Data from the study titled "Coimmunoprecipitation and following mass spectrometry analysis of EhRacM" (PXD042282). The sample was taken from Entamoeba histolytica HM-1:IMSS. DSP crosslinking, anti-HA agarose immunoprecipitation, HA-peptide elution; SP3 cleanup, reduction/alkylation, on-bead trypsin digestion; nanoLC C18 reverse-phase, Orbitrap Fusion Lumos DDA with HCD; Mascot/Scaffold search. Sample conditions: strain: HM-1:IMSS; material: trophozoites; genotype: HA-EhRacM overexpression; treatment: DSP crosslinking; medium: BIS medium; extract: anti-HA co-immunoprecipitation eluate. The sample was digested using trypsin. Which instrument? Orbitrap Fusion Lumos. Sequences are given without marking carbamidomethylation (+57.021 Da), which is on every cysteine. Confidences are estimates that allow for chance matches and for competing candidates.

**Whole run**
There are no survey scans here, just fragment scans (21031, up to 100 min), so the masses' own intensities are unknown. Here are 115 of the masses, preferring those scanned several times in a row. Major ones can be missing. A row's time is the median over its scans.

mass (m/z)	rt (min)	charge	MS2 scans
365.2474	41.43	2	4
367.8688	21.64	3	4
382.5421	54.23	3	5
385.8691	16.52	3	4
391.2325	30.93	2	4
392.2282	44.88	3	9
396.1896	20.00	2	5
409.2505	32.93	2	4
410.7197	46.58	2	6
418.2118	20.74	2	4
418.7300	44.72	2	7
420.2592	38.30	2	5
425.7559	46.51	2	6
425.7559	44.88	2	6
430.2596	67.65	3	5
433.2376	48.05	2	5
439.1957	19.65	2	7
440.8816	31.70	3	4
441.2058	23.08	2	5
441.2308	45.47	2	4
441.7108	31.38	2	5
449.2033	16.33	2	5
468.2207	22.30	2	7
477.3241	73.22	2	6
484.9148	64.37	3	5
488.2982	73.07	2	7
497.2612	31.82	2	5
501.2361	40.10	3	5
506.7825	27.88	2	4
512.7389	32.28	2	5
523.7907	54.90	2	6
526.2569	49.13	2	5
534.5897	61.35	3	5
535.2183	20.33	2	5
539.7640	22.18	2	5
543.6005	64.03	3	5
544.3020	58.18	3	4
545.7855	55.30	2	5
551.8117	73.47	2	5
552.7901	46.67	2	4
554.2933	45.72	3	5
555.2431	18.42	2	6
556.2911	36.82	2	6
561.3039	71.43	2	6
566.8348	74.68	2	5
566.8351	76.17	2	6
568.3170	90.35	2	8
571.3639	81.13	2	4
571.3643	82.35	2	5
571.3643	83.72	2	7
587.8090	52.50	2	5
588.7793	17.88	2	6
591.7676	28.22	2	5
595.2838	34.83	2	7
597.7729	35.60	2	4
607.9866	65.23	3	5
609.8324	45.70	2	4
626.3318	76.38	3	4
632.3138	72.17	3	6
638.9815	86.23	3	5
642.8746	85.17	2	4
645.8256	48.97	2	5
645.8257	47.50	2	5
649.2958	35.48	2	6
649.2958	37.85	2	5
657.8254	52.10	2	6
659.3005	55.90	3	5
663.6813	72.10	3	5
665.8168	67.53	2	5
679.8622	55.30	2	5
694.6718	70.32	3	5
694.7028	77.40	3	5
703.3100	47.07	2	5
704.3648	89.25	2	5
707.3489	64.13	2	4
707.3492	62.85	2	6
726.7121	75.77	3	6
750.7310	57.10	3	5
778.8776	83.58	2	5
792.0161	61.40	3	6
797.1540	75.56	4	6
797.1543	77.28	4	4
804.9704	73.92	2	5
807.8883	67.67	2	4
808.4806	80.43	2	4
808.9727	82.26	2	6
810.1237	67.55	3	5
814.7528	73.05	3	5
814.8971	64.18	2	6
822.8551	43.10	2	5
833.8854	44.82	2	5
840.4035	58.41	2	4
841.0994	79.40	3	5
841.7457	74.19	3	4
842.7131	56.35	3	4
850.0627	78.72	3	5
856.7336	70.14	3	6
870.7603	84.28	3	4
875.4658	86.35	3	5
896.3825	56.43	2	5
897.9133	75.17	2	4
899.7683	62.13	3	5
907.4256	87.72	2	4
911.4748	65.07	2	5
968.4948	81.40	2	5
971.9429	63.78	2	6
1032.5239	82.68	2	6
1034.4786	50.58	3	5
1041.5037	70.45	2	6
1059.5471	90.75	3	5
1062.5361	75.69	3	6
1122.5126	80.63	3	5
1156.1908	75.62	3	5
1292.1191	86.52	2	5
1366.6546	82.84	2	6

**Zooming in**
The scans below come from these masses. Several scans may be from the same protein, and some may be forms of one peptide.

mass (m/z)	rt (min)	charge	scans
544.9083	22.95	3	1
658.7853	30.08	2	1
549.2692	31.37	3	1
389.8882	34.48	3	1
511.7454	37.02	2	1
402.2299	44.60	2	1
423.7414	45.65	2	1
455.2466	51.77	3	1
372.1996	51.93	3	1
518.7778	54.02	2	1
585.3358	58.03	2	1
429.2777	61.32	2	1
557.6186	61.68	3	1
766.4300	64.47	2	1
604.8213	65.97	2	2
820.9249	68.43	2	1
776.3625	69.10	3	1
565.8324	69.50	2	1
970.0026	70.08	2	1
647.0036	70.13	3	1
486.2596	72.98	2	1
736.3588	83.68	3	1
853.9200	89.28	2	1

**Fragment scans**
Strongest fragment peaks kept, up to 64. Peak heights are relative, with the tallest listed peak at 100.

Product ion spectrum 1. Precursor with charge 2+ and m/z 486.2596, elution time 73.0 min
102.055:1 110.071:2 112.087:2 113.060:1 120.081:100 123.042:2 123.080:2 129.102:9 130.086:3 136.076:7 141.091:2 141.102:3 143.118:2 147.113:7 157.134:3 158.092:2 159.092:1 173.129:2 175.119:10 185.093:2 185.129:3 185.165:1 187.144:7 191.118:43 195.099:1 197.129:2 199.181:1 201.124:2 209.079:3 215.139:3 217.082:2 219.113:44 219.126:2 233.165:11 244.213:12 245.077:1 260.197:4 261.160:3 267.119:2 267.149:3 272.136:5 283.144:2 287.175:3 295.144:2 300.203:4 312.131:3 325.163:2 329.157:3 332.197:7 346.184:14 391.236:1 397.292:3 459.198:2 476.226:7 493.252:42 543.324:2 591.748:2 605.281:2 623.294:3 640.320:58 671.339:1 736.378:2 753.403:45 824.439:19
Peak identities:
- 112.087: imm R-17
- 120.081: imm F
- 157.134: int. AL-28
- 158.092: y1-17
- 175.119: y1
- 185.129: int. AL
- 191.118: a2
- 219.113: b2
- 233.165: int. LF-28
- 261.160: int. LF
- 267.149: int. FF-28
- 272.136: y2-17
- 295.144: int. FF
- 329.157: y3-17
- 332.197: b3
- 346.184: y3
- 476.226: y4-17
- 493.252: y4
- 623.294: y5-17
- 640.320: y5
- 736.378: y6-17
- 753.403: y6
- 824.439: y7
Leading candidate: FALFFGNR
Estimated confidence: near certain
Protein: AP-2 complex subunit alpha (EHI_045710, A0A8U0WPP0)

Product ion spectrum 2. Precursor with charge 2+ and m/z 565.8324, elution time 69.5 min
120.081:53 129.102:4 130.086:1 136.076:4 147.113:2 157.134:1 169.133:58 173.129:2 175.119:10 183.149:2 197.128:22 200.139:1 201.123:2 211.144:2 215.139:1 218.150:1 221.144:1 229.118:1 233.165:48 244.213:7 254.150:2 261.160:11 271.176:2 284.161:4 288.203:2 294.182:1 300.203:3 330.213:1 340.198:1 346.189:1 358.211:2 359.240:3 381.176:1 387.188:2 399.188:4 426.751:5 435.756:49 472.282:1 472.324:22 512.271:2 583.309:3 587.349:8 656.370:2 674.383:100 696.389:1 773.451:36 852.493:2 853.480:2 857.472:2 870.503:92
Peak identities:
- 120.081: imm F
- 169.133: int. PV-28
- 175.119: y1
- 183.149: int. LP-28
- 197.128: int. PV
- 201.123: int. DL-28
- 211.144: int. LP
- 229.118: int. DL
- 233.165: a2
- 261.160: b2
- 271.176: y2-17
- 284.161: int. PVS
- 288.203: y2
- 294.182: y5^2+
- 340.198: b3-18
- 358.211: b3
- 359.240: y3
- 387.188: int. SDLA
- 399.188: int. PVSD
- 426.751: y8-18^2+
- 435.756: y8^2+
- 472.324: y4
- 512.271: int. PVSDL
- 583.309: int. PVSDLA
- 587.349: y5
- 656.370: y6-18
- 674.383: y6
- 773.451: y7
- 852.493: y8-18
- 853.480: y8-17
- 870.503: y8
Leading candidate: FLPVSDLAIR
Estimated confidence: near certain
Protein: AP-2 complex subunit alpha (EHI_045710, A0A8U0WPP0)

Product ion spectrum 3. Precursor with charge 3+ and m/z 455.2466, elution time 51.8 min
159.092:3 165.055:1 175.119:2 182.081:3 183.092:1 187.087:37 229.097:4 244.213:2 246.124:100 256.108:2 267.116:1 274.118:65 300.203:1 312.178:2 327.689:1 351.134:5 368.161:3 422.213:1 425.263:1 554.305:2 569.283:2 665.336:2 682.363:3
Peak identities:
- 175.119: y1
- 312.178: y2
- 422.213: b4
- 425.263: y3
- 554.305: y4
- 569.283: b5
- 665.336: b6-17
- 682.363: b6
Leading candidate: GLHNFIQEIHR
Estimated confidence: very likely
Protein: AP-2 complex subunit alpha (EHI_045710, A0A8U0WPP0)

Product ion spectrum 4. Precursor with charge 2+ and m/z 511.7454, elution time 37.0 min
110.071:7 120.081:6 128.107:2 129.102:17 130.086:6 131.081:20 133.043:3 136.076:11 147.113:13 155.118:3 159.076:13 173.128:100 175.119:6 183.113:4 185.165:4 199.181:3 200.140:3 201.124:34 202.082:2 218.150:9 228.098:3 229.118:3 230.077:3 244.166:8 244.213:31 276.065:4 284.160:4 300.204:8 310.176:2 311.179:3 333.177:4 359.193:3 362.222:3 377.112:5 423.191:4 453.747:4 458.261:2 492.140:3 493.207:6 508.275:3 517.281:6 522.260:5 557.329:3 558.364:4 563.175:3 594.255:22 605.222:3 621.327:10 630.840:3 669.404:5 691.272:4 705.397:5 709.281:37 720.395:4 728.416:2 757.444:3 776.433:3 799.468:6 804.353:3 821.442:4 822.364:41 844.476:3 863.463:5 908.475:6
Peak identities:
- 129.102: y1-18
- 130.086: y1-17
- 133.043: imm C(cam)
- 147.113: y1
- 173.128: a2
- 183.113: b2-18
- 200.140: y2-18
- 201.124: b2
- 218.150: y2
- 229.118: int. ID
- 276.065: int. CD
- 333.177: y3
- 377.112: int. DTC
- 492.140: int. DTCD
- 493.207: y4
- 594.255: y5
- 691.272: y6-18
- 709.281: y6
- 804.353: y7-18
- 822.364: y7
Leading candidate: SLIDTCDAK
Estimated confidence: near certain
Protein: AP-2 complex subunit alpha (EHI_045710, A0A8U0WPP0)

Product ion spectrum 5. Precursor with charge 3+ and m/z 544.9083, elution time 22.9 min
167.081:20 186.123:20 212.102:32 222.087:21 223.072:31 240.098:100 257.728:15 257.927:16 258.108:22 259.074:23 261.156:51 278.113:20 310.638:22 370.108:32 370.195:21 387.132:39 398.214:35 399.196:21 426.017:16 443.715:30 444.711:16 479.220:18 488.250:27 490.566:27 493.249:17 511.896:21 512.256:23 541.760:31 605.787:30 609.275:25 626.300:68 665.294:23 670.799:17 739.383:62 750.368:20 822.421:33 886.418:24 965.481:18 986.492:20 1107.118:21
Peak identities:
- 240.098: b2-18
- 258.108: b2
- 261.156: y2
- 370.195: y6^2+
- 387.132: b3-18
- 398.214: y3
- 443.715: y7^2+
- 493.249: y8^2+
- 512.256: y4
- 541.760: y9-17^2+
- 605.787: y10-18^2+
- 609.275: y5-17
- 626.300: y5
- 739.383: y6
- 822.421: y7-64
- 886.418: y7
Leading candidate: EQM(+15.99)ENVM(+15.99)INNHNK
Estimated confidence: near certain
Protein: AP-2 complex subunit alpha (EHI_045710, A0A8U0WPP0)

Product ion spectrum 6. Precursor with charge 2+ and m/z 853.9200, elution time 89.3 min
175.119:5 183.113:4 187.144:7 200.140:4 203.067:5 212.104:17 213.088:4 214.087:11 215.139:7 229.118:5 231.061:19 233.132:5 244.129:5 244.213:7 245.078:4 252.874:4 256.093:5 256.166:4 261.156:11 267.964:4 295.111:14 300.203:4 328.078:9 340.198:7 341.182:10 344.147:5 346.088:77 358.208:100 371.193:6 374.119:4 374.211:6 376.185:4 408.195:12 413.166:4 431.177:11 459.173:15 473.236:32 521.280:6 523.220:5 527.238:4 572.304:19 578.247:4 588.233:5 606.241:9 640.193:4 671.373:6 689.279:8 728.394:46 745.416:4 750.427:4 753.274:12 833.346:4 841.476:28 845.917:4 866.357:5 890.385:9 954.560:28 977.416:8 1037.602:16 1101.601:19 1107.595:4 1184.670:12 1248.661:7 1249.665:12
Peak identities:
- 203.067: a2
- 212.104: int. PN
- 213.088: int. DP
- 229.118: int. DL
- 231.061: b2
- 244.129: y2-17
- 256.166: int. GVV
- 261.156: y2
- 295.111: int. FM(+15.99)
- 328.078: b3-18
- 340.198: y3-18
- 341.182: y3-17
- 344.147: int. DDL
- 346.088: b3
- 358.208: y3
- 371.193: int. GVVD
- 374.211: int. M(+15.99)LL
- 376.185: int. DLF
- 408.195: int. LFM(+15.99)
- 431.177: a4
- 459.173: b4
- 473.236: y4
- 521.280: int. LFM(+15.99)L
- 523.220: int. DLFM(+15.99)
- 572.304: y5
- 578.247: a5
- 588.233: b5-18
- 606.241: b5
- 671.373: y6
- 689.279: b6-64
- 728.394: y7
- 753.274: b6
- 841.476: y8
- 866.357: b7
- 954.560: y9
- 1037.602: y10-64
- 1101.601: y10
- 1184.670: y11-64
- 1248.661: y11
Leading candidate: DDDLFM(+15.99)LLGVVDPNK
Estimated confidence: near certain
Protein: AP-2 complex subunit alpha (EHI_045710, A0A8U0WPP0)

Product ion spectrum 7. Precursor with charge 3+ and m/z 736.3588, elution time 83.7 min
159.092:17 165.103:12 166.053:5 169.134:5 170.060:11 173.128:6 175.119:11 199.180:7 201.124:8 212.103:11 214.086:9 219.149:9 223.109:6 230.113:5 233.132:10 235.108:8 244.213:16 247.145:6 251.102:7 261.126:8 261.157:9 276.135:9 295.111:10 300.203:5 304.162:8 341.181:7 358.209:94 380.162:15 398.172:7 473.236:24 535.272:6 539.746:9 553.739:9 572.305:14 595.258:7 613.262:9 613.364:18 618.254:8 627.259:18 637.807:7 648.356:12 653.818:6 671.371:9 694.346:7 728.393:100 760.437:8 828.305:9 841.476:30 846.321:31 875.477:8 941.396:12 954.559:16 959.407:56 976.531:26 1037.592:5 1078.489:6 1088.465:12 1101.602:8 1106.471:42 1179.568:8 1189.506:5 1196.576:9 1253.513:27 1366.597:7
Relative to scan 6, this peptide measures about 500.23 Da heavier. Shared peaks include scan 6's y3, y4, y5, y6, y7, y8, y9 and y10. Moved by the same mass: scan 6's b3 to 846.321 (b7 here), b4 to 959.407 (b8 here), b5 to 1106.471 (b9 here), b6 to 1253.513 (b10 here), b7 to 1366.597 (b11 here).
Peak identities:
- 212.103: int. PN
- 233.132: int. M(+15.99)L-28
- 261.126: int. M(+15.99)L
- 261.157: y2
- 295.111: int. FM(+15.99)
- 341.181: y3-17
- 358.209: y3
- 473.236: y4
- 553.739: b9^2+
- 572.305: y5
- 618.254: b10-18^2+
- 627.259: b10^2+
- 671.371: y6
- 728.393: y7
- 828.305: b7-18
- 841.476: y8
- 846.321: b7
- 941.396: b8-18
- 954.559: y9
- 959.407: b8
- 1037.592: y10-64
- 1088.465: b9-18
- 1101.602: y10
- 1106.471: b9
- 1189.506: b10-64
- 1253.513: b10
- 1366.597: b11
Leading candidate: ETNRDDDLFM(+15.99)LLGVVDPNK
Estimated confidence: near certain
Protein: AP-2 complex subunit alpha (EHI_045710, A0A8U0WPP0)
Likely co-fragmented peptide: YSFVTNLLDSVSK, charge 2, m/z 736.89; its peaks: b2 251.102, b3 398.172, y5 535.272, y6 648.356, y8 875.477, y9 976.531

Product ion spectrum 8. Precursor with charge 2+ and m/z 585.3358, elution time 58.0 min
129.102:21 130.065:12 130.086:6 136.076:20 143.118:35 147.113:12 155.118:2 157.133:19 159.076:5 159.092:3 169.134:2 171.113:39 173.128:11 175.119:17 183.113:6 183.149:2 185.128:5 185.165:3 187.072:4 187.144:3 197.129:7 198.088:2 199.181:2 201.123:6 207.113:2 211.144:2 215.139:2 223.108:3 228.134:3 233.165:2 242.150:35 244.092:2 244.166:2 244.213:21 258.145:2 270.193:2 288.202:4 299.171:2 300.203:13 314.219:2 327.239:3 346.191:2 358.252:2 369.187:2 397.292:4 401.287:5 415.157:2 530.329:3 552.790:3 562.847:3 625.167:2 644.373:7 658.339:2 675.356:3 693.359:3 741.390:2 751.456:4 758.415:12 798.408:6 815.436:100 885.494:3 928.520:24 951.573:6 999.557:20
Peak identities:
- 143.118: a2
- 157.133: int. LA-28
- 171.113: b2
- 175.119: y1
- 185.128: int. LA
- 242.150: b3
- 244.092: int. NE
- 270.193: y2-18
- 288.202: y2
- 401.287: y3
- 415.157: int. GNNE
- 530.329: y4
- 644.373: y5
- 741.390: y6-17
- 758.415: y6
- 798.408: y7-17
- 815.436: y7
- 928.520: y8
- 999.557: y9
Leading candidate: GLAIGNNEIIR
Estimated confidence: near certain
Protein: Ubiquitin carboxyl-terminal hydrolase (EHI_140500, C4M3M3)

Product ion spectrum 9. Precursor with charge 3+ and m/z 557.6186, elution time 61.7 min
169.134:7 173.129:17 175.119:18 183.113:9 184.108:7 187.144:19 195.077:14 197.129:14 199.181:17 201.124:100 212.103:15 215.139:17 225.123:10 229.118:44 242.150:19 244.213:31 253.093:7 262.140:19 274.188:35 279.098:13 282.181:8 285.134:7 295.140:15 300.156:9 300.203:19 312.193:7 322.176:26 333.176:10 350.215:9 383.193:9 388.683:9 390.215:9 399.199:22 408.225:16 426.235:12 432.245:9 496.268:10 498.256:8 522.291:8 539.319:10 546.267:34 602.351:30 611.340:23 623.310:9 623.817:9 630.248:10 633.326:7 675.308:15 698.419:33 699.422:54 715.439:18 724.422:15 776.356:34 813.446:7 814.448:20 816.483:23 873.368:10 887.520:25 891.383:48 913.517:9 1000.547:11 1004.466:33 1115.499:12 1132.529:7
Peak identities:
- 184.108: a2
- 195.077: b2-17
- 212.103: b2
- 262.140: y2
- 295.140: b3-18
- 312.193: int. PTI
- 388.683: y6^2+
- 399.199: y3
- 408.225: b4-18
- 426.235: b4
- 522.291: b5-17
- 539.319: b5
- 546.267: y4
- 623.310: y10^2+
- 623.817: y10^2+ iso1
- 675.308: y5
- 776.356: y6
- 873.368: y7-18
- 891.383: y7
- 1004.466: y8
- 1115.499: y9-17
- 1132.529: y9
Leading candidate: NPTIIQLDTEFHDK
Estimated confidence: near certain
Protein: AP-2 complex subunit alpha (EHI_045710, A0A8U0WPP0)
Likely co-fragmented peptide: LSVDPVIDVR, charge 2, m/z 556.82; its peaks: y1 175.119, b2 201.124, y2 274.188, b6 611.340, y6 698.419, b7 724.422, y7 813.446

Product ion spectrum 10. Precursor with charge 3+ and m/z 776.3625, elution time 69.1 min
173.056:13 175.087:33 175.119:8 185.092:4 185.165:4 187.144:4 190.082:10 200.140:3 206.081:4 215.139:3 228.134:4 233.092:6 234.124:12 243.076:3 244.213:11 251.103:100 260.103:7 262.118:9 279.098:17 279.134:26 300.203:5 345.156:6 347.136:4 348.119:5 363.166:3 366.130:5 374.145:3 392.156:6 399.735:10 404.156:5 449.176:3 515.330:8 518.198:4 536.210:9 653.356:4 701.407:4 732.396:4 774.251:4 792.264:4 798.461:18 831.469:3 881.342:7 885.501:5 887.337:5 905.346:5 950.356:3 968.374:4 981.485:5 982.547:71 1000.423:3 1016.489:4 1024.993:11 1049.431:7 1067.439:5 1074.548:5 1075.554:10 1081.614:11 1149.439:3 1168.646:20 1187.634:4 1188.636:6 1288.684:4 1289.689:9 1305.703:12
Peak identities:
- 175.119: y1
- 185.092: int. PS
- 200.140: int. QV-28
- 228.134: int. QV
- 251.103: a2
- 279.098: b2
- 348.119: b3-18
- 366.130: b3
- 399.735: y6^2+
- 515.330: y4
- 653.356: y11^2+
- 701.407: y5
- 798.461: y6
- 885.501: y7
- 981.485: y16^2+
- 982.547: y8
- 1016.489: y17-17^2+
- 1024.993: y17^2+
- 1081.614: y9
- 1168.646: y10
- 1288.684: y11-17
- 1305.703: y11
Leading candidate: DYSSEYNYHSVPSPWLQVR
Estimated confidence: near certain
Protein: AP-2 complex subunit alpha (EHI_045710, A0A8U0WPP0)

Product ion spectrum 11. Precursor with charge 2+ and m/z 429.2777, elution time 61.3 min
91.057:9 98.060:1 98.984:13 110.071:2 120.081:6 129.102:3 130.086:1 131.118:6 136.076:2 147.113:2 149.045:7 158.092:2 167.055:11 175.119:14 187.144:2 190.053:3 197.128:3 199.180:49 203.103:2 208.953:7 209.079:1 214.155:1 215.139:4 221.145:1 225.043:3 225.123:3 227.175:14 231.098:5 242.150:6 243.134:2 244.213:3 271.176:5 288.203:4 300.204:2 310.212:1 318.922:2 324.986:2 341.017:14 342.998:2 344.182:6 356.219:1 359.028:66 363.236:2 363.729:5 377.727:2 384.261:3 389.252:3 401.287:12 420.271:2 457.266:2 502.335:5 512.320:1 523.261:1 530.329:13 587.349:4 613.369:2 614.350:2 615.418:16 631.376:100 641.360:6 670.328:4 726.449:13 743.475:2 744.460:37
Peak identities:
- 158.092: y1-17
- 175.119: y1
- 187.144: int. LT-28
- 197.128: int. LT-18
- 199.180: a2
- 203.103: int. TE-28
- 215.139: int. LT
- 225.123: int. EL-18
- 227.175: b2
- 231.098: int. TE
- 243.134: int. EL
- 271.176: y2-17
- 288.203: y2
- 310.212: b3-18
- 344.182: int. LTE
- 356.219: int. ELL
- 363.729: y6-18^2+
- 384.261: y3-17
- 401.287: y3
- 420.271: precursor-18^2+
- 457.266: b4
- 512.320: y4-18
- 530.329: y4
- 613.369: y5-18
- 614.350: y5-17
- 631.376: y5
- 726.449: y6-18
- 744.460: y6
Leading candidate: ILTELLR
Estimated confidence: near certain
Protein: AP-2 complex subunit alpha (EHI_045710, A0A8U0WPP0)

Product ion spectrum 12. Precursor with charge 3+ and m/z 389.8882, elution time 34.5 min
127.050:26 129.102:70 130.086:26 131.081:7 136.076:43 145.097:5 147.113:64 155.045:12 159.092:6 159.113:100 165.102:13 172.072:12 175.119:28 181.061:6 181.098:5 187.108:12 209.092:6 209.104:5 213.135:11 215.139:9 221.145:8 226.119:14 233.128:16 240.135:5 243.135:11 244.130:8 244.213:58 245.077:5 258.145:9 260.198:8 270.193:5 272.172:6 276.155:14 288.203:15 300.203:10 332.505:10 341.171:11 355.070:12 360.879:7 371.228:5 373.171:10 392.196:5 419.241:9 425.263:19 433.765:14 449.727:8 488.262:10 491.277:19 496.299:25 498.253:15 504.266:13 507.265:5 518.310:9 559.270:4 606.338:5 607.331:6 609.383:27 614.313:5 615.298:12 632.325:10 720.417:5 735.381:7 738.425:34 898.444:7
Peak identities:
- 159.113: a2
- 175.119: y1
- 187.108: b2
- 213.135: y3^2+
- 270.193: y2-18
- 288.203: y2
- 360.879: y9^3+
- 371.228: int. KEL
- 373.171: int. DKE
- 425.263: y3
- 433.765: y7^2+
- 488.262: b9-18^2+
- 491.277: y8^2+
- 496.299: y4
- 559.270: b5
- 609.383: y5
- 720.417: y6-18
- 738.425: y6
Leading candidate: SVDKELAHIR
Estimated confidence: near certain
Protein: AP-2 complex subunit alpha (EHI_045710, A0A8U0WPP0)

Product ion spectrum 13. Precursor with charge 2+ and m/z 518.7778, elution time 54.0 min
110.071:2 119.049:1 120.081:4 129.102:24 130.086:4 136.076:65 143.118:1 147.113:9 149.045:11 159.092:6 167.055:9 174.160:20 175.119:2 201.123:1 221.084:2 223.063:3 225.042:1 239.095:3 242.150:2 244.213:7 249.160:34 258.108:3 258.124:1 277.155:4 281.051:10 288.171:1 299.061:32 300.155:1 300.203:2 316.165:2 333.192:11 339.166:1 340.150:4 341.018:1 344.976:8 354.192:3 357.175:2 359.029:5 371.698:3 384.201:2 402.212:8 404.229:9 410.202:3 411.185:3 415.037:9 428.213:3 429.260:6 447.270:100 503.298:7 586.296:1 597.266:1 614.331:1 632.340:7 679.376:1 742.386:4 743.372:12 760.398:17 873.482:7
Peak identities:
- 129.102: y1-18
- 130.086: y1-17
- 136.076: imm Y
- 147.113: y1
- 159.092: imm W
- 249.160: a2
- 277.155: b2
- 300.155: int. EVA
- 316.165: y2-17
- 333.192: y2
- 339.166: int. QEV-18
- 357.175: int. QEV
- 371.698: y6-18^2+
- 404.229: y3
- 428.213: int. QEVA
- 503.298: y4
- 614.331: y5-18
- 632.340: y5
- 742.386: y6-18
- 743.372: y6-17
- 760.398: y6
- 873.482: y7
Leading candidate: YLQEVAWK
Estimated confidence: near certain
Protein: AP-2 complex subunit alpha (EHI_045710, A0A8U0WPP0)

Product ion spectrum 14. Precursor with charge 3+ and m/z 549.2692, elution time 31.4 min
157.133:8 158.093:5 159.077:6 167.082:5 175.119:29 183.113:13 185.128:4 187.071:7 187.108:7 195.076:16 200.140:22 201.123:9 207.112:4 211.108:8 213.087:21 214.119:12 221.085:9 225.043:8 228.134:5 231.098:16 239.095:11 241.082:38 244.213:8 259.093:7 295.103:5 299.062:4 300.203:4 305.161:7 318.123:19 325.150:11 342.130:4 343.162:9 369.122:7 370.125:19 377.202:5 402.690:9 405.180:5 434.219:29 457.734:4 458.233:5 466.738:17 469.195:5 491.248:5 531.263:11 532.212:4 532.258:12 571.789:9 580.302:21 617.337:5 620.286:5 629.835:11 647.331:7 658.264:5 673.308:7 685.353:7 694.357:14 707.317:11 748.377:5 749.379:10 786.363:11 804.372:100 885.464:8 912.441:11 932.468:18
Peak identities:
- 200.140: int. NI-28
- 214.119: int. VN
- 228.134: int. NI
- 231.098: a2
- 241.082: b2-18
- 259.093: b2
- 325.150: int. EVN-18
- 343.162: int. EVN
- 370.125: b3-18
- 377.202: y3
- 402.690: y7^2+
- 457.734: y8-18^2+
- 466.738: y8^2+
- 469.195: b4-18
- 491.248: y4
- 571.789: y10-17^2+
- 580.302: y10^2+
- 620.286: y5
- 629.835: y11^2+
- 658.264: int. PSENTE
- 685.353: y12-18^2+
- 694.357: y12^2+
- 707.317: y6
- 786.363: y7-18
- 804.372: y7
- 932.468: y8
Leading candidate: EEEVNIKPSENTEK
Estimated confidence: near certain
Protein: AP-2 complex subunit alpha (EHI_045710, A0A8U0WPP0)

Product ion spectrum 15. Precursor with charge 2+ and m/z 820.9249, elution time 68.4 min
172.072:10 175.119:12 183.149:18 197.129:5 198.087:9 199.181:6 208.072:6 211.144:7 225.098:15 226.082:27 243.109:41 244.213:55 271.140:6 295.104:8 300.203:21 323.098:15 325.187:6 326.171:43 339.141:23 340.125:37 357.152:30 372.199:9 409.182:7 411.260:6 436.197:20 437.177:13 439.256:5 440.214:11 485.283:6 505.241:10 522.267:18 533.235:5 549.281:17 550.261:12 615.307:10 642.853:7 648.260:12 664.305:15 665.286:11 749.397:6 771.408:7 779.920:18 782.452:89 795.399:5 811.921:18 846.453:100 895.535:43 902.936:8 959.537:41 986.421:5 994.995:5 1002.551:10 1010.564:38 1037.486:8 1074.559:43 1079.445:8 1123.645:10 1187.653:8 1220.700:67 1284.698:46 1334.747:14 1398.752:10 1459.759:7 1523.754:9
Peak identities:
- 175.119: y1
- 183.149: int. PI-28
- 211.144: int. PI
- 225.098: b2-18
- 226.082: b2-17
- 243.109: b2
- 325.187: int. NPI
- 326.171: int. PID
- 339.141: b3-18
- 340.125: b3-17
- 357.152: b3
- 372.199: y4-64
- 411.260: int. LPTV
- 436.197: y4
- 437.177: b4-17
- 439.256: int. PIDL
- 440.214: int. NPID
- 485.283: y5-64
- 549.281: y5
- 550.261: b5-17
- 642.853: y12^2+
- 664.305: b6-18
- 665.286: b6-17
- 749.397: y7
- 782.452: y8-64
- 795.399: b7
- 811.921: precursor-18^2+
- 846.453: y8
- 895.535: y9-64
- 959.537: y9
- 1010.564: y10-64
- 1074.559: y10
- 1123.645: y11-64
- 1187.653: y11
- 1220.700: y12-64
- 1284.698: y12
- 1334.747: y13-64
- 1398.752: y13
Leading candidate: QNNPIDLPTVLGGM(+15.99)R
Estimated confidence: near certain
Protein: AP-2 complex subunit alpha (EHI_045710, A0A8U0WPP0)

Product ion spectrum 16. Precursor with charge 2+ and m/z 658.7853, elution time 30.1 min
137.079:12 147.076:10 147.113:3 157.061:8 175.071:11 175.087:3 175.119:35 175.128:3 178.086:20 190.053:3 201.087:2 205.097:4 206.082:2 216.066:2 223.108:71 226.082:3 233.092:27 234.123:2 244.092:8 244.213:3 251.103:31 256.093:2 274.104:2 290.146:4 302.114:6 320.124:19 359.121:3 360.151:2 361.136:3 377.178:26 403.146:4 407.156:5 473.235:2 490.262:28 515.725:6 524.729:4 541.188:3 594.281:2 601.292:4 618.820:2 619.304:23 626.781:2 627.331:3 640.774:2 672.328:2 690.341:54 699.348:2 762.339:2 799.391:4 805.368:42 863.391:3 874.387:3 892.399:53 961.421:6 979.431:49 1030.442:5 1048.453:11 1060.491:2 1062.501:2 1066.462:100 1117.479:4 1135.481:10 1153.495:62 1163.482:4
Peak identities:
- 147.076: int. SS-28
- 157.061: int. SS-18
- 175.071: int. SS
- 175.119: y1
- 201.087: int. AE
- 223.108: a2
- 233.092: b2-18
- 251.103: b2
- 256.093: int. SDA-18
- 274.104: int. SDA
- 290.146: y2
- 320.124: b3-18
- 360.151: y3-17
- 361.136: int. SSDA
- 377.178: y3
- 403.146: int. SDAE
- 407.156: b4-18
- 473.235: y4-17
- 490.262: y4
- 524.729: y10-18^2+
- 601.292: y5-18
- 619.304: y5
- 672.328: y6-18
- 690.341: y6
- 805.368: y7
- 874.387: y8-18
- 892.399: y8
- 961.421: y9-18
- 979.431: y9
- 1048.453: y10-18
- 1066.462: y10
- 1135.481: y11-18
- 1153.495: y11
Leading candidate: YSSSSDAEISDR
Estimated confidence: near certain
Protein: AP-2 complex subunit alpha (EHI_045710, A0A8U0WPP0)

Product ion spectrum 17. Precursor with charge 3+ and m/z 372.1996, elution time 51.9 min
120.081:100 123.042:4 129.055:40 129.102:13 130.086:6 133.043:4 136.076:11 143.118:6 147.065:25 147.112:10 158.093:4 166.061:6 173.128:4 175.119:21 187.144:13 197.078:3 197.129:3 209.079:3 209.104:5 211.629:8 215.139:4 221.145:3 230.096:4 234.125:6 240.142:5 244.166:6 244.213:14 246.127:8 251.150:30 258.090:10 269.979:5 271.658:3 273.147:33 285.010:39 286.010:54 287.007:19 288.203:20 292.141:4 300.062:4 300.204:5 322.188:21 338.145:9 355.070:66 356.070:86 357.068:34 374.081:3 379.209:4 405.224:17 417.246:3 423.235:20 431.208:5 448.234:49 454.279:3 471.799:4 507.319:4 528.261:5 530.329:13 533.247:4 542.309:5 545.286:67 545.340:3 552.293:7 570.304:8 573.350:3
Peak identities:
- 120.081: imm F
- 133.043: imm C(cam)
- 158.093: y1-17
- 175.119: y1
- 209.104: int. HA
- 230.096: int. PC-28
- 251.150: b2
- 258.090: int. PC
- 273.147: y4^2+
- 288.203: y2
- 322.188: b3
- 405.224: b4-18
- 423.235: b4
- 431.208: y3-17
- 448.234: y3
- 528.261: y4-17
- 542.309: a5
- 545.286: y4
- 552.293: b5-18
- 570.304: b5
Leading candidate: LHATFPCLR
Estimated confidence: near certain
Protein: AP-2 complex subunit alpha (EHI_045710, A0A8U0WPP0)

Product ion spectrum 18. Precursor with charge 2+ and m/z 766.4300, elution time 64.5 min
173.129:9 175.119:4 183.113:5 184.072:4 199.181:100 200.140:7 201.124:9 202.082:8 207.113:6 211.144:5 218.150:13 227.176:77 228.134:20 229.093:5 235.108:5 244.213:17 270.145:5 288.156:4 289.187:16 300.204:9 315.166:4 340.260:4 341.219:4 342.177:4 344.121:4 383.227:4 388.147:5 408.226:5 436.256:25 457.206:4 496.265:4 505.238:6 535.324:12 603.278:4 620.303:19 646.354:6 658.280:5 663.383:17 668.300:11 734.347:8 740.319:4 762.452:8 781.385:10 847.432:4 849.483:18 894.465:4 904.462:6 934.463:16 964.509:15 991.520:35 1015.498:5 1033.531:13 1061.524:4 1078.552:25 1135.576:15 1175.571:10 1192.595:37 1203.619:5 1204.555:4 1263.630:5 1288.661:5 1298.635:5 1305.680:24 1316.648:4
Peak identities:
- 199.181: a2
- 200.140: y2-18
- 201.124: y2-17
- 218.150: y2
- 227.176: b2
- 228.134: int. IN
- 229.093: int. NN
- 289.187: y3
- 315.166: int. SVQ
- 340.260: b3
- 341.219: int. IIN
- 342.177: int. INN
- 344.121: int. NND
- 436.256: y4
- 457.206: int. INND
- 535.324: y5
- 646.354: y6-17
- 663.383: y6
- 762.452: y7
- 849.483: y8
- 964.509: y9
- 1061.524: y10-17
- 1078.552: y10
- 1175.571: y11-17
- 1192.595: y11
- 1288.661: y12-17
- 1305.680: y12
Leading candidate: IIINNDSVQVFAAK
Estimated confidence: near certain
Protein: AP-2 complex subunit alpha (EHI_045710, A0A8U0WPP0)

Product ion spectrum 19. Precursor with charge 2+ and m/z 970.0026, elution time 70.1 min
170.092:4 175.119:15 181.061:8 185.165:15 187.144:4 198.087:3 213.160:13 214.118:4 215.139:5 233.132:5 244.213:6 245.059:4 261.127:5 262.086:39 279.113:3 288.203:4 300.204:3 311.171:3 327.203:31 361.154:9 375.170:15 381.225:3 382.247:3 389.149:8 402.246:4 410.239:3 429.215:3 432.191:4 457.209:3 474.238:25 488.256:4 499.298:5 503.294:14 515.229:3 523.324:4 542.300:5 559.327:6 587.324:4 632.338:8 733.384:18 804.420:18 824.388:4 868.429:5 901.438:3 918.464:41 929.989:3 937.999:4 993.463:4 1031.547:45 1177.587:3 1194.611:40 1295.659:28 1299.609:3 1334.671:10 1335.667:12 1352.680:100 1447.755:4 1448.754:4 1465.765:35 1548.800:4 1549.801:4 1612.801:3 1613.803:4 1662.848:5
Peak identities:
- 175.119: y1
- 185.165: a2
- 213.160: b2
- 214.118: int. VN
- 233.132: int. M(+15.99)L-28
- 261.127: int. M(+15.99)L
- 262.086: int. NM(+15.99)
- 288.203: y2
- 327.203: b3
- 361.154: int. VNM(+15.99)
- 375.170: int. NM(+15.99)L
- 402.246: y3
- 410.239: b4-64
- 432.191: int. NM(+15.99)LG
- 457.209: b4-17
- 474.238: b4
- 503.294: y4
- 523.324: b5-64
- 559.327: a5
- 587.324: b5
- 632.338: y5
- 733.384: y6
- 804.420: y7
- 901.438: y8-17
- 918.464: y8
- 937.999: precursor-64^2+
- 1031.547: y9
- 1177.587: y10-17
- 1194.611: y10
- 1295.659: y11
- 1334.671: y12-18
- 1335.667: y12-18 iso1
- 1352.680: y12
- 1447.755: y13-18
- 1448.754: y13-18 iso1
- 1465.765: y13
- 1548.800: y14-64
- 1549.801: y14-64 iso1
- 1612.801: y14
- 1613.803: y14 iso1
- 1662.848: y15-64
Leading candidate: IVNM(+15.99)LGTYLNATETNLR
Estimated confidence: near certain
Protein: AP-2 complex subunit alpha (EHI_045710, A0A8U0WPP0)

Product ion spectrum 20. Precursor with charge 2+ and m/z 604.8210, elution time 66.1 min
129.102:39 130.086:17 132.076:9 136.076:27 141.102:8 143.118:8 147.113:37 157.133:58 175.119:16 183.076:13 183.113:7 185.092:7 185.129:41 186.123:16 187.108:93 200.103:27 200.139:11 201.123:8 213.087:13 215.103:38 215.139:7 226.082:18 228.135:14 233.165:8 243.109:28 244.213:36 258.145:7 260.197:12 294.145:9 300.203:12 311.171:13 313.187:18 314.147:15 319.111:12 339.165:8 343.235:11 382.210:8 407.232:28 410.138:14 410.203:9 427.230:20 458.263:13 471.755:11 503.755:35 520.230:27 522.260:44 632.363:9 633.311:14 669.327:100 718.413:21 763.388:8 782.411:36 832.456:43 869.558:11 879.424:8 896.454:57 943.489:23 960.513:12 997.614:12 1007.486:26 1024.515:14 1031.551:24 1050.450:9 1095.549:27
Peak identities:
- 129.102: y1-18
- 130.086: y1-17
- 147.113: y1
- 157.133: a2
- 185.129: b2
- 200.103: int. AQ
- 200.139: int. NI-28
- 228.135: int. NI
- 243.109: int. QN
- 260.197: y2
- 313.187: b3
- 314.147: int. AQN
- 343.235: y3-64
- 407.232: y3
- 410.138: int. FDM(+15.99)
- 410.203: b4-17
- 427.230: b4
- 458.263: y4-64
- 503.755: y8-18^2+
- 522.260: y4
- 669.327: y5
- 718.413: y6-64
- 782.411: y6
- 832.456: y7-64
- 879.424: y7-17
- 896.454: y7
- 960.513: y8-64
- 1007.486: y8-17
- 1024.515: y8
- 1031.551: y9-64
- 1095.549: y9
Leading candidate: IAQNIFDM(+15.99)LK
Estimated confidence: near certain
Protein: AP-2 complex subunit alpha (EHI_045710, A0A8U0WPP0)

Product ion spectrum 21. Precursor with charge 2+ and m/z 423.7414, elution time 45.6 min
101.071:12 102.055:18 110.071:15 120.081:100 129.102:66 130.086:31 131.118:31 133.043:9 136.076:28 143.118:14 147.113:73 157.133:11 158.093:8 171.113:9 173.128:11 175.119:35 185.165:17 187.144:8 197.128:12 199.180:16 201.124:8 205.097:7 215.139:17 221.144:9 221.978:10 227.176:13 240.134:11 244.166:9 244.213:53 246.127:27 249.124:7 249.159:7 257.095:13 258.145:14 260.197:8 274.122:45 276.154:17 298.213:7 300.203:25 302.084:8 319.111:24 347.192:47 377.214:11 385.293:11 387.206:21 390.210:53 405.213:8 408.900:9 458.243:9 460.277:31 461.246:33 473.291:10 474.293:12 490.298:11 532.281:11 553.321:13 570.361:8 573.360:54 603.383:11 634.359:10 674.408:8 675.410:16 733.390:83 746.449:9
Peak identities:
- 102.055: imm E
- 129.102: y1-18
- 130.086: y1-17
- 133.043: imm C(cam)
- 147.113: y1
- 246.127: a2
- 258.145: y2-18
- 274.122: b2
- 276.154: y2
- 298.213: int. LIA
- 347.192: y3
- 387.206: b3
- 458.243: int. CLIA
- 460.277: y4
- 553.321: b5-18
- 573.360: y5
- 733.390: y6
Leading candidate: ICLIAEK
Estimated confidence: near certain
Protein: AP-2 complex subunit alpha (EHI_045710, A0A8U0WPP0)

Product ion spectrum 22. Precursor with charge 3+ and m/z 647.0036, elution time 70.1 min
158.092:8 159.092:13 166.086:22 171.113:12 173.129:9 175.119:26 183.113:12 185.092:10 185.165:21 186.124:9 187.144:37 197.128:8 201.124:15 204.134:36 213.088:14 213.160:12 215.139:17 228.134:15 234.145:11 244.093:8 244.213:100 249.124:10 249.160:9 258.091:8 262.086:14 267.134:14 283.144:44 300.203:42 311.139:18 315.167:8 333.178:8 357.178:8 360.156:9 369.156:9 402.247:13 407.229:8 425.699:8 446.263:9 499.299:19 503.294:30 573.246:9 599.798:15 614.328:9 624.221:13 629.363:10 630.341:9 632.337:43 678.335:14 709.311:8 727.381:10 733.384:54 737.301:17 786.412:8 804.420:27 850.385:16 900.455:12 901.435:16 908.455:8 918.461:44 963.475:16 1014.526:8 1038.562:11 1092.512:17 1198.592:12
The same neutral mass as scan 19, at another charge and at about the same time. Recurring here: that scan's b2, y1, y3, y4, y5, y6, y7 and y8.
Peak identities:
- 158.092: y1-17
- 175.119: y1
- 185.165: a2
- 213.160: b2
- 402.247: y3
- 503.294: y4
- 614.328: y5-18
- 632.337: y5
- 727.381: b7-18
- 733.384: y6
- 786.412: y7-18
- 804.420: y7
- 900.455: y8-18
- 901.435: y8-17
- 908.455: b8
- 918.461: y8
- 1014.526: y9-17
Leading candidate: IVNM(+15.99)LGTYLNATETNLR
Estimated confidence: near certain
Protein: AP-2 complex subunit alpha (EHI_045710, A0A8U0WPP0)

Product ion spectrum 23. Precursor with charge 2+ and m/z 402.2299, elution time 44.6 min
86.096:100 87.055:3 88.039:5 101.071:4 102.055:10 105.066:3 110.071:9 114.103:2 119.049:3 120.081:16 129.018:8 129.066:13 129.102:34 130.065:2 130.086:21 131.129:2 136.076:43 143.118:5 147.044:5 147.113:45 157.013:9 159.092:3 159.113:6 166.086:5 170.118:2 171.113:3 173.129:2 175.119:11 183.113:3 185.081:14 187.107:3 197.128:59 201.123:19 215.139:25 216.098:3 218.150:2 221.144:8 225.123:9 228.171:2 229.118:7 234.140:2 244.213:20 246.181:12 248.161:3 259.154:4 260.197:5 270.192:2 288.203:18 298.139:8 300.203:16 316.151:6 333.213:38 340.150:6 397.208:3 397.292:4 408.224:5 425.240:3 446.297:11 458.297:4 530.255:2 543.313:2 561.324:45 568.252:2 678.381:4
Peak identities:
- 86.096: imm L/I
- 88.039: imm D
- 102.055: a1
- 129.102: y1-18
- 130.086: y1-17
- 147.113: y1
- 159.113: int. SV-28
- 173.129: int. IS-28
- 183.113: int. IS-18
- 187.107: int. SV
- 201.123: int. IS
- 215.139: a2
- 225.123: b2-18
- 228.171: y2-18
- 229.118: int. ID
- 246.181: y2
- 298.139: int. DIS-18
- 316.151: int. DIS
- 333.213: y3
- 340.150: b3-18
- 446.297: y4
- 543.313: y5-18
- 561.324: y5
Leading candidate: EIDISVK
Estimated confidence: very likely
Protein: AP-2 complex subunit alpha (EHI_045710, A0A8U0WPP0)

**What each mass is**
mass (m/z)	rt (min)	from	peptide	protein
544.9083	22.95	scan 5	EQM(+15.99)ENVM(+15.99)INNHNK	AP-2 complex subunit alpha (A0A8U0WPP0)
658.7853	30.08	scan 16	YSSSSDAEISDR	AP-2 complex subunit alpha (A0A8U0WPP0)
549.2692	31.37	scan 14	EEEVNIKPSENTEK	AP-2 complex subunit alpha (A0A8U0WPP0)
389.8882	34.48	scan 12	SVDKELAHIR	AP-2 complex subunit alpha (A0A8U0WPP0)
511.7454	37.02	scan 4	SLIDTCDAK	AP-2 complex subunit alpha (A0A8U0WPP0)
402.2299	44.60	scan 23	EIDISVK	AP-2 complex subunit alpha (A0A8U0WPP0)
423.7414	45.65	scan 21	ICLIAEK	AP-2 complex subunit alpha (A0A8U0WPP0)
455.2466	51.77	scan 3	GLHNFIQEIHR	AP-2 complex subunit alpha (A0A8U0WPP0)
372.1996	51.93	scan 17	LHATFPCLR	AP-2 complex subunit alpha (A0A8U0WPP0)
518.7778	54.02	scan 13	YLQEVAWK	AP-2 complex subunit alpha (A0A8U0WPP0)
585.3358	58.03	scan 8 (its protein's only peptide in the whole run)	GLAIGNNEIIR	Ubiquitin carboxyl-terminal hydrolase (C4M3M3) (rests on one peptide)
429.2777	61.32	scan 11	ILTELLR	AP-2 complex subunit alpha (A0A8U0WPP0)
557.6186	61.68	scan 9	NPTIIQLDTEFHDK	AP-2 complex subunit alpha (A0A8U0WPP0)
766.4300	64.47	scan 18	IIINNDSVQVFAAK	AP-2 complex subunit alpha (A0A8U0WPP0)
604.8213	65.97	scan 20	IAQNIFDM(+15.99)LK	AP-2 complex subunit alpha (A0A8U0WPP0)
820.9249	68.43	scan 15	QNNPIDLPTVLGGM(+15.99)R	AP-2 complex subunit alpha (A0A8U0WPP0)
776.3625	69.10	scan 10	DYSSEYNYHSVPSPWLQVR	AP-2 complex subunit alpha (A0A8U0WPP0)
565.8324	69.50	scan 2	FLPVSDLAIR	AP-2 complex subunit alpha (A0A8U0WPP0)
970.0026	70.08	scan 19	IVNM(+15.99)LGTYLNATETNLR	AP-2 complex subunit alpha (A0A8U0WPP0)
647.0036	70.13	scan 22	IVNM(+15.99)LGTYLNATETNLR	AP-2 complex subunit alpha (A0A8U0WPP0)
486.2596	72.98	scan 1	FALFFGNR	AP-2 complex subunit alpha (A0A8U0WPP0)
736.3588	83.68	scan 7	ETNRDDDLFM(+15.99)LLGVVDPNK	AP-2 complex subunit alpha (A0A8U0WPP0)
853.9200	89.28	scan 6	DDDLFM(+15.99)LLGVVDPNK	AP-2 complex subunit alpha (A0A8U0WPP0)

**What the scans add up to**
- Scans 1, 2, 3, 4, 5, 6, 7, 9, 10, 11, 12, 13, 14, 15, 16, 17, 18, 19, 20, 21, 22 and 23: 21 peptides of AP-2 complex subunit alpha (EHI_045710, A0A8U0WPP0). These scans cover residues 10-20, 30-39, 177-190, 239-257, 282-290, 323-339, 371-377, 396-412, 419-425, 459-472, 477-484, 509-518, 539-547, 557-568, 624-642, 703-716, 727-739, 769-776 and 884-898 of its 961 residues.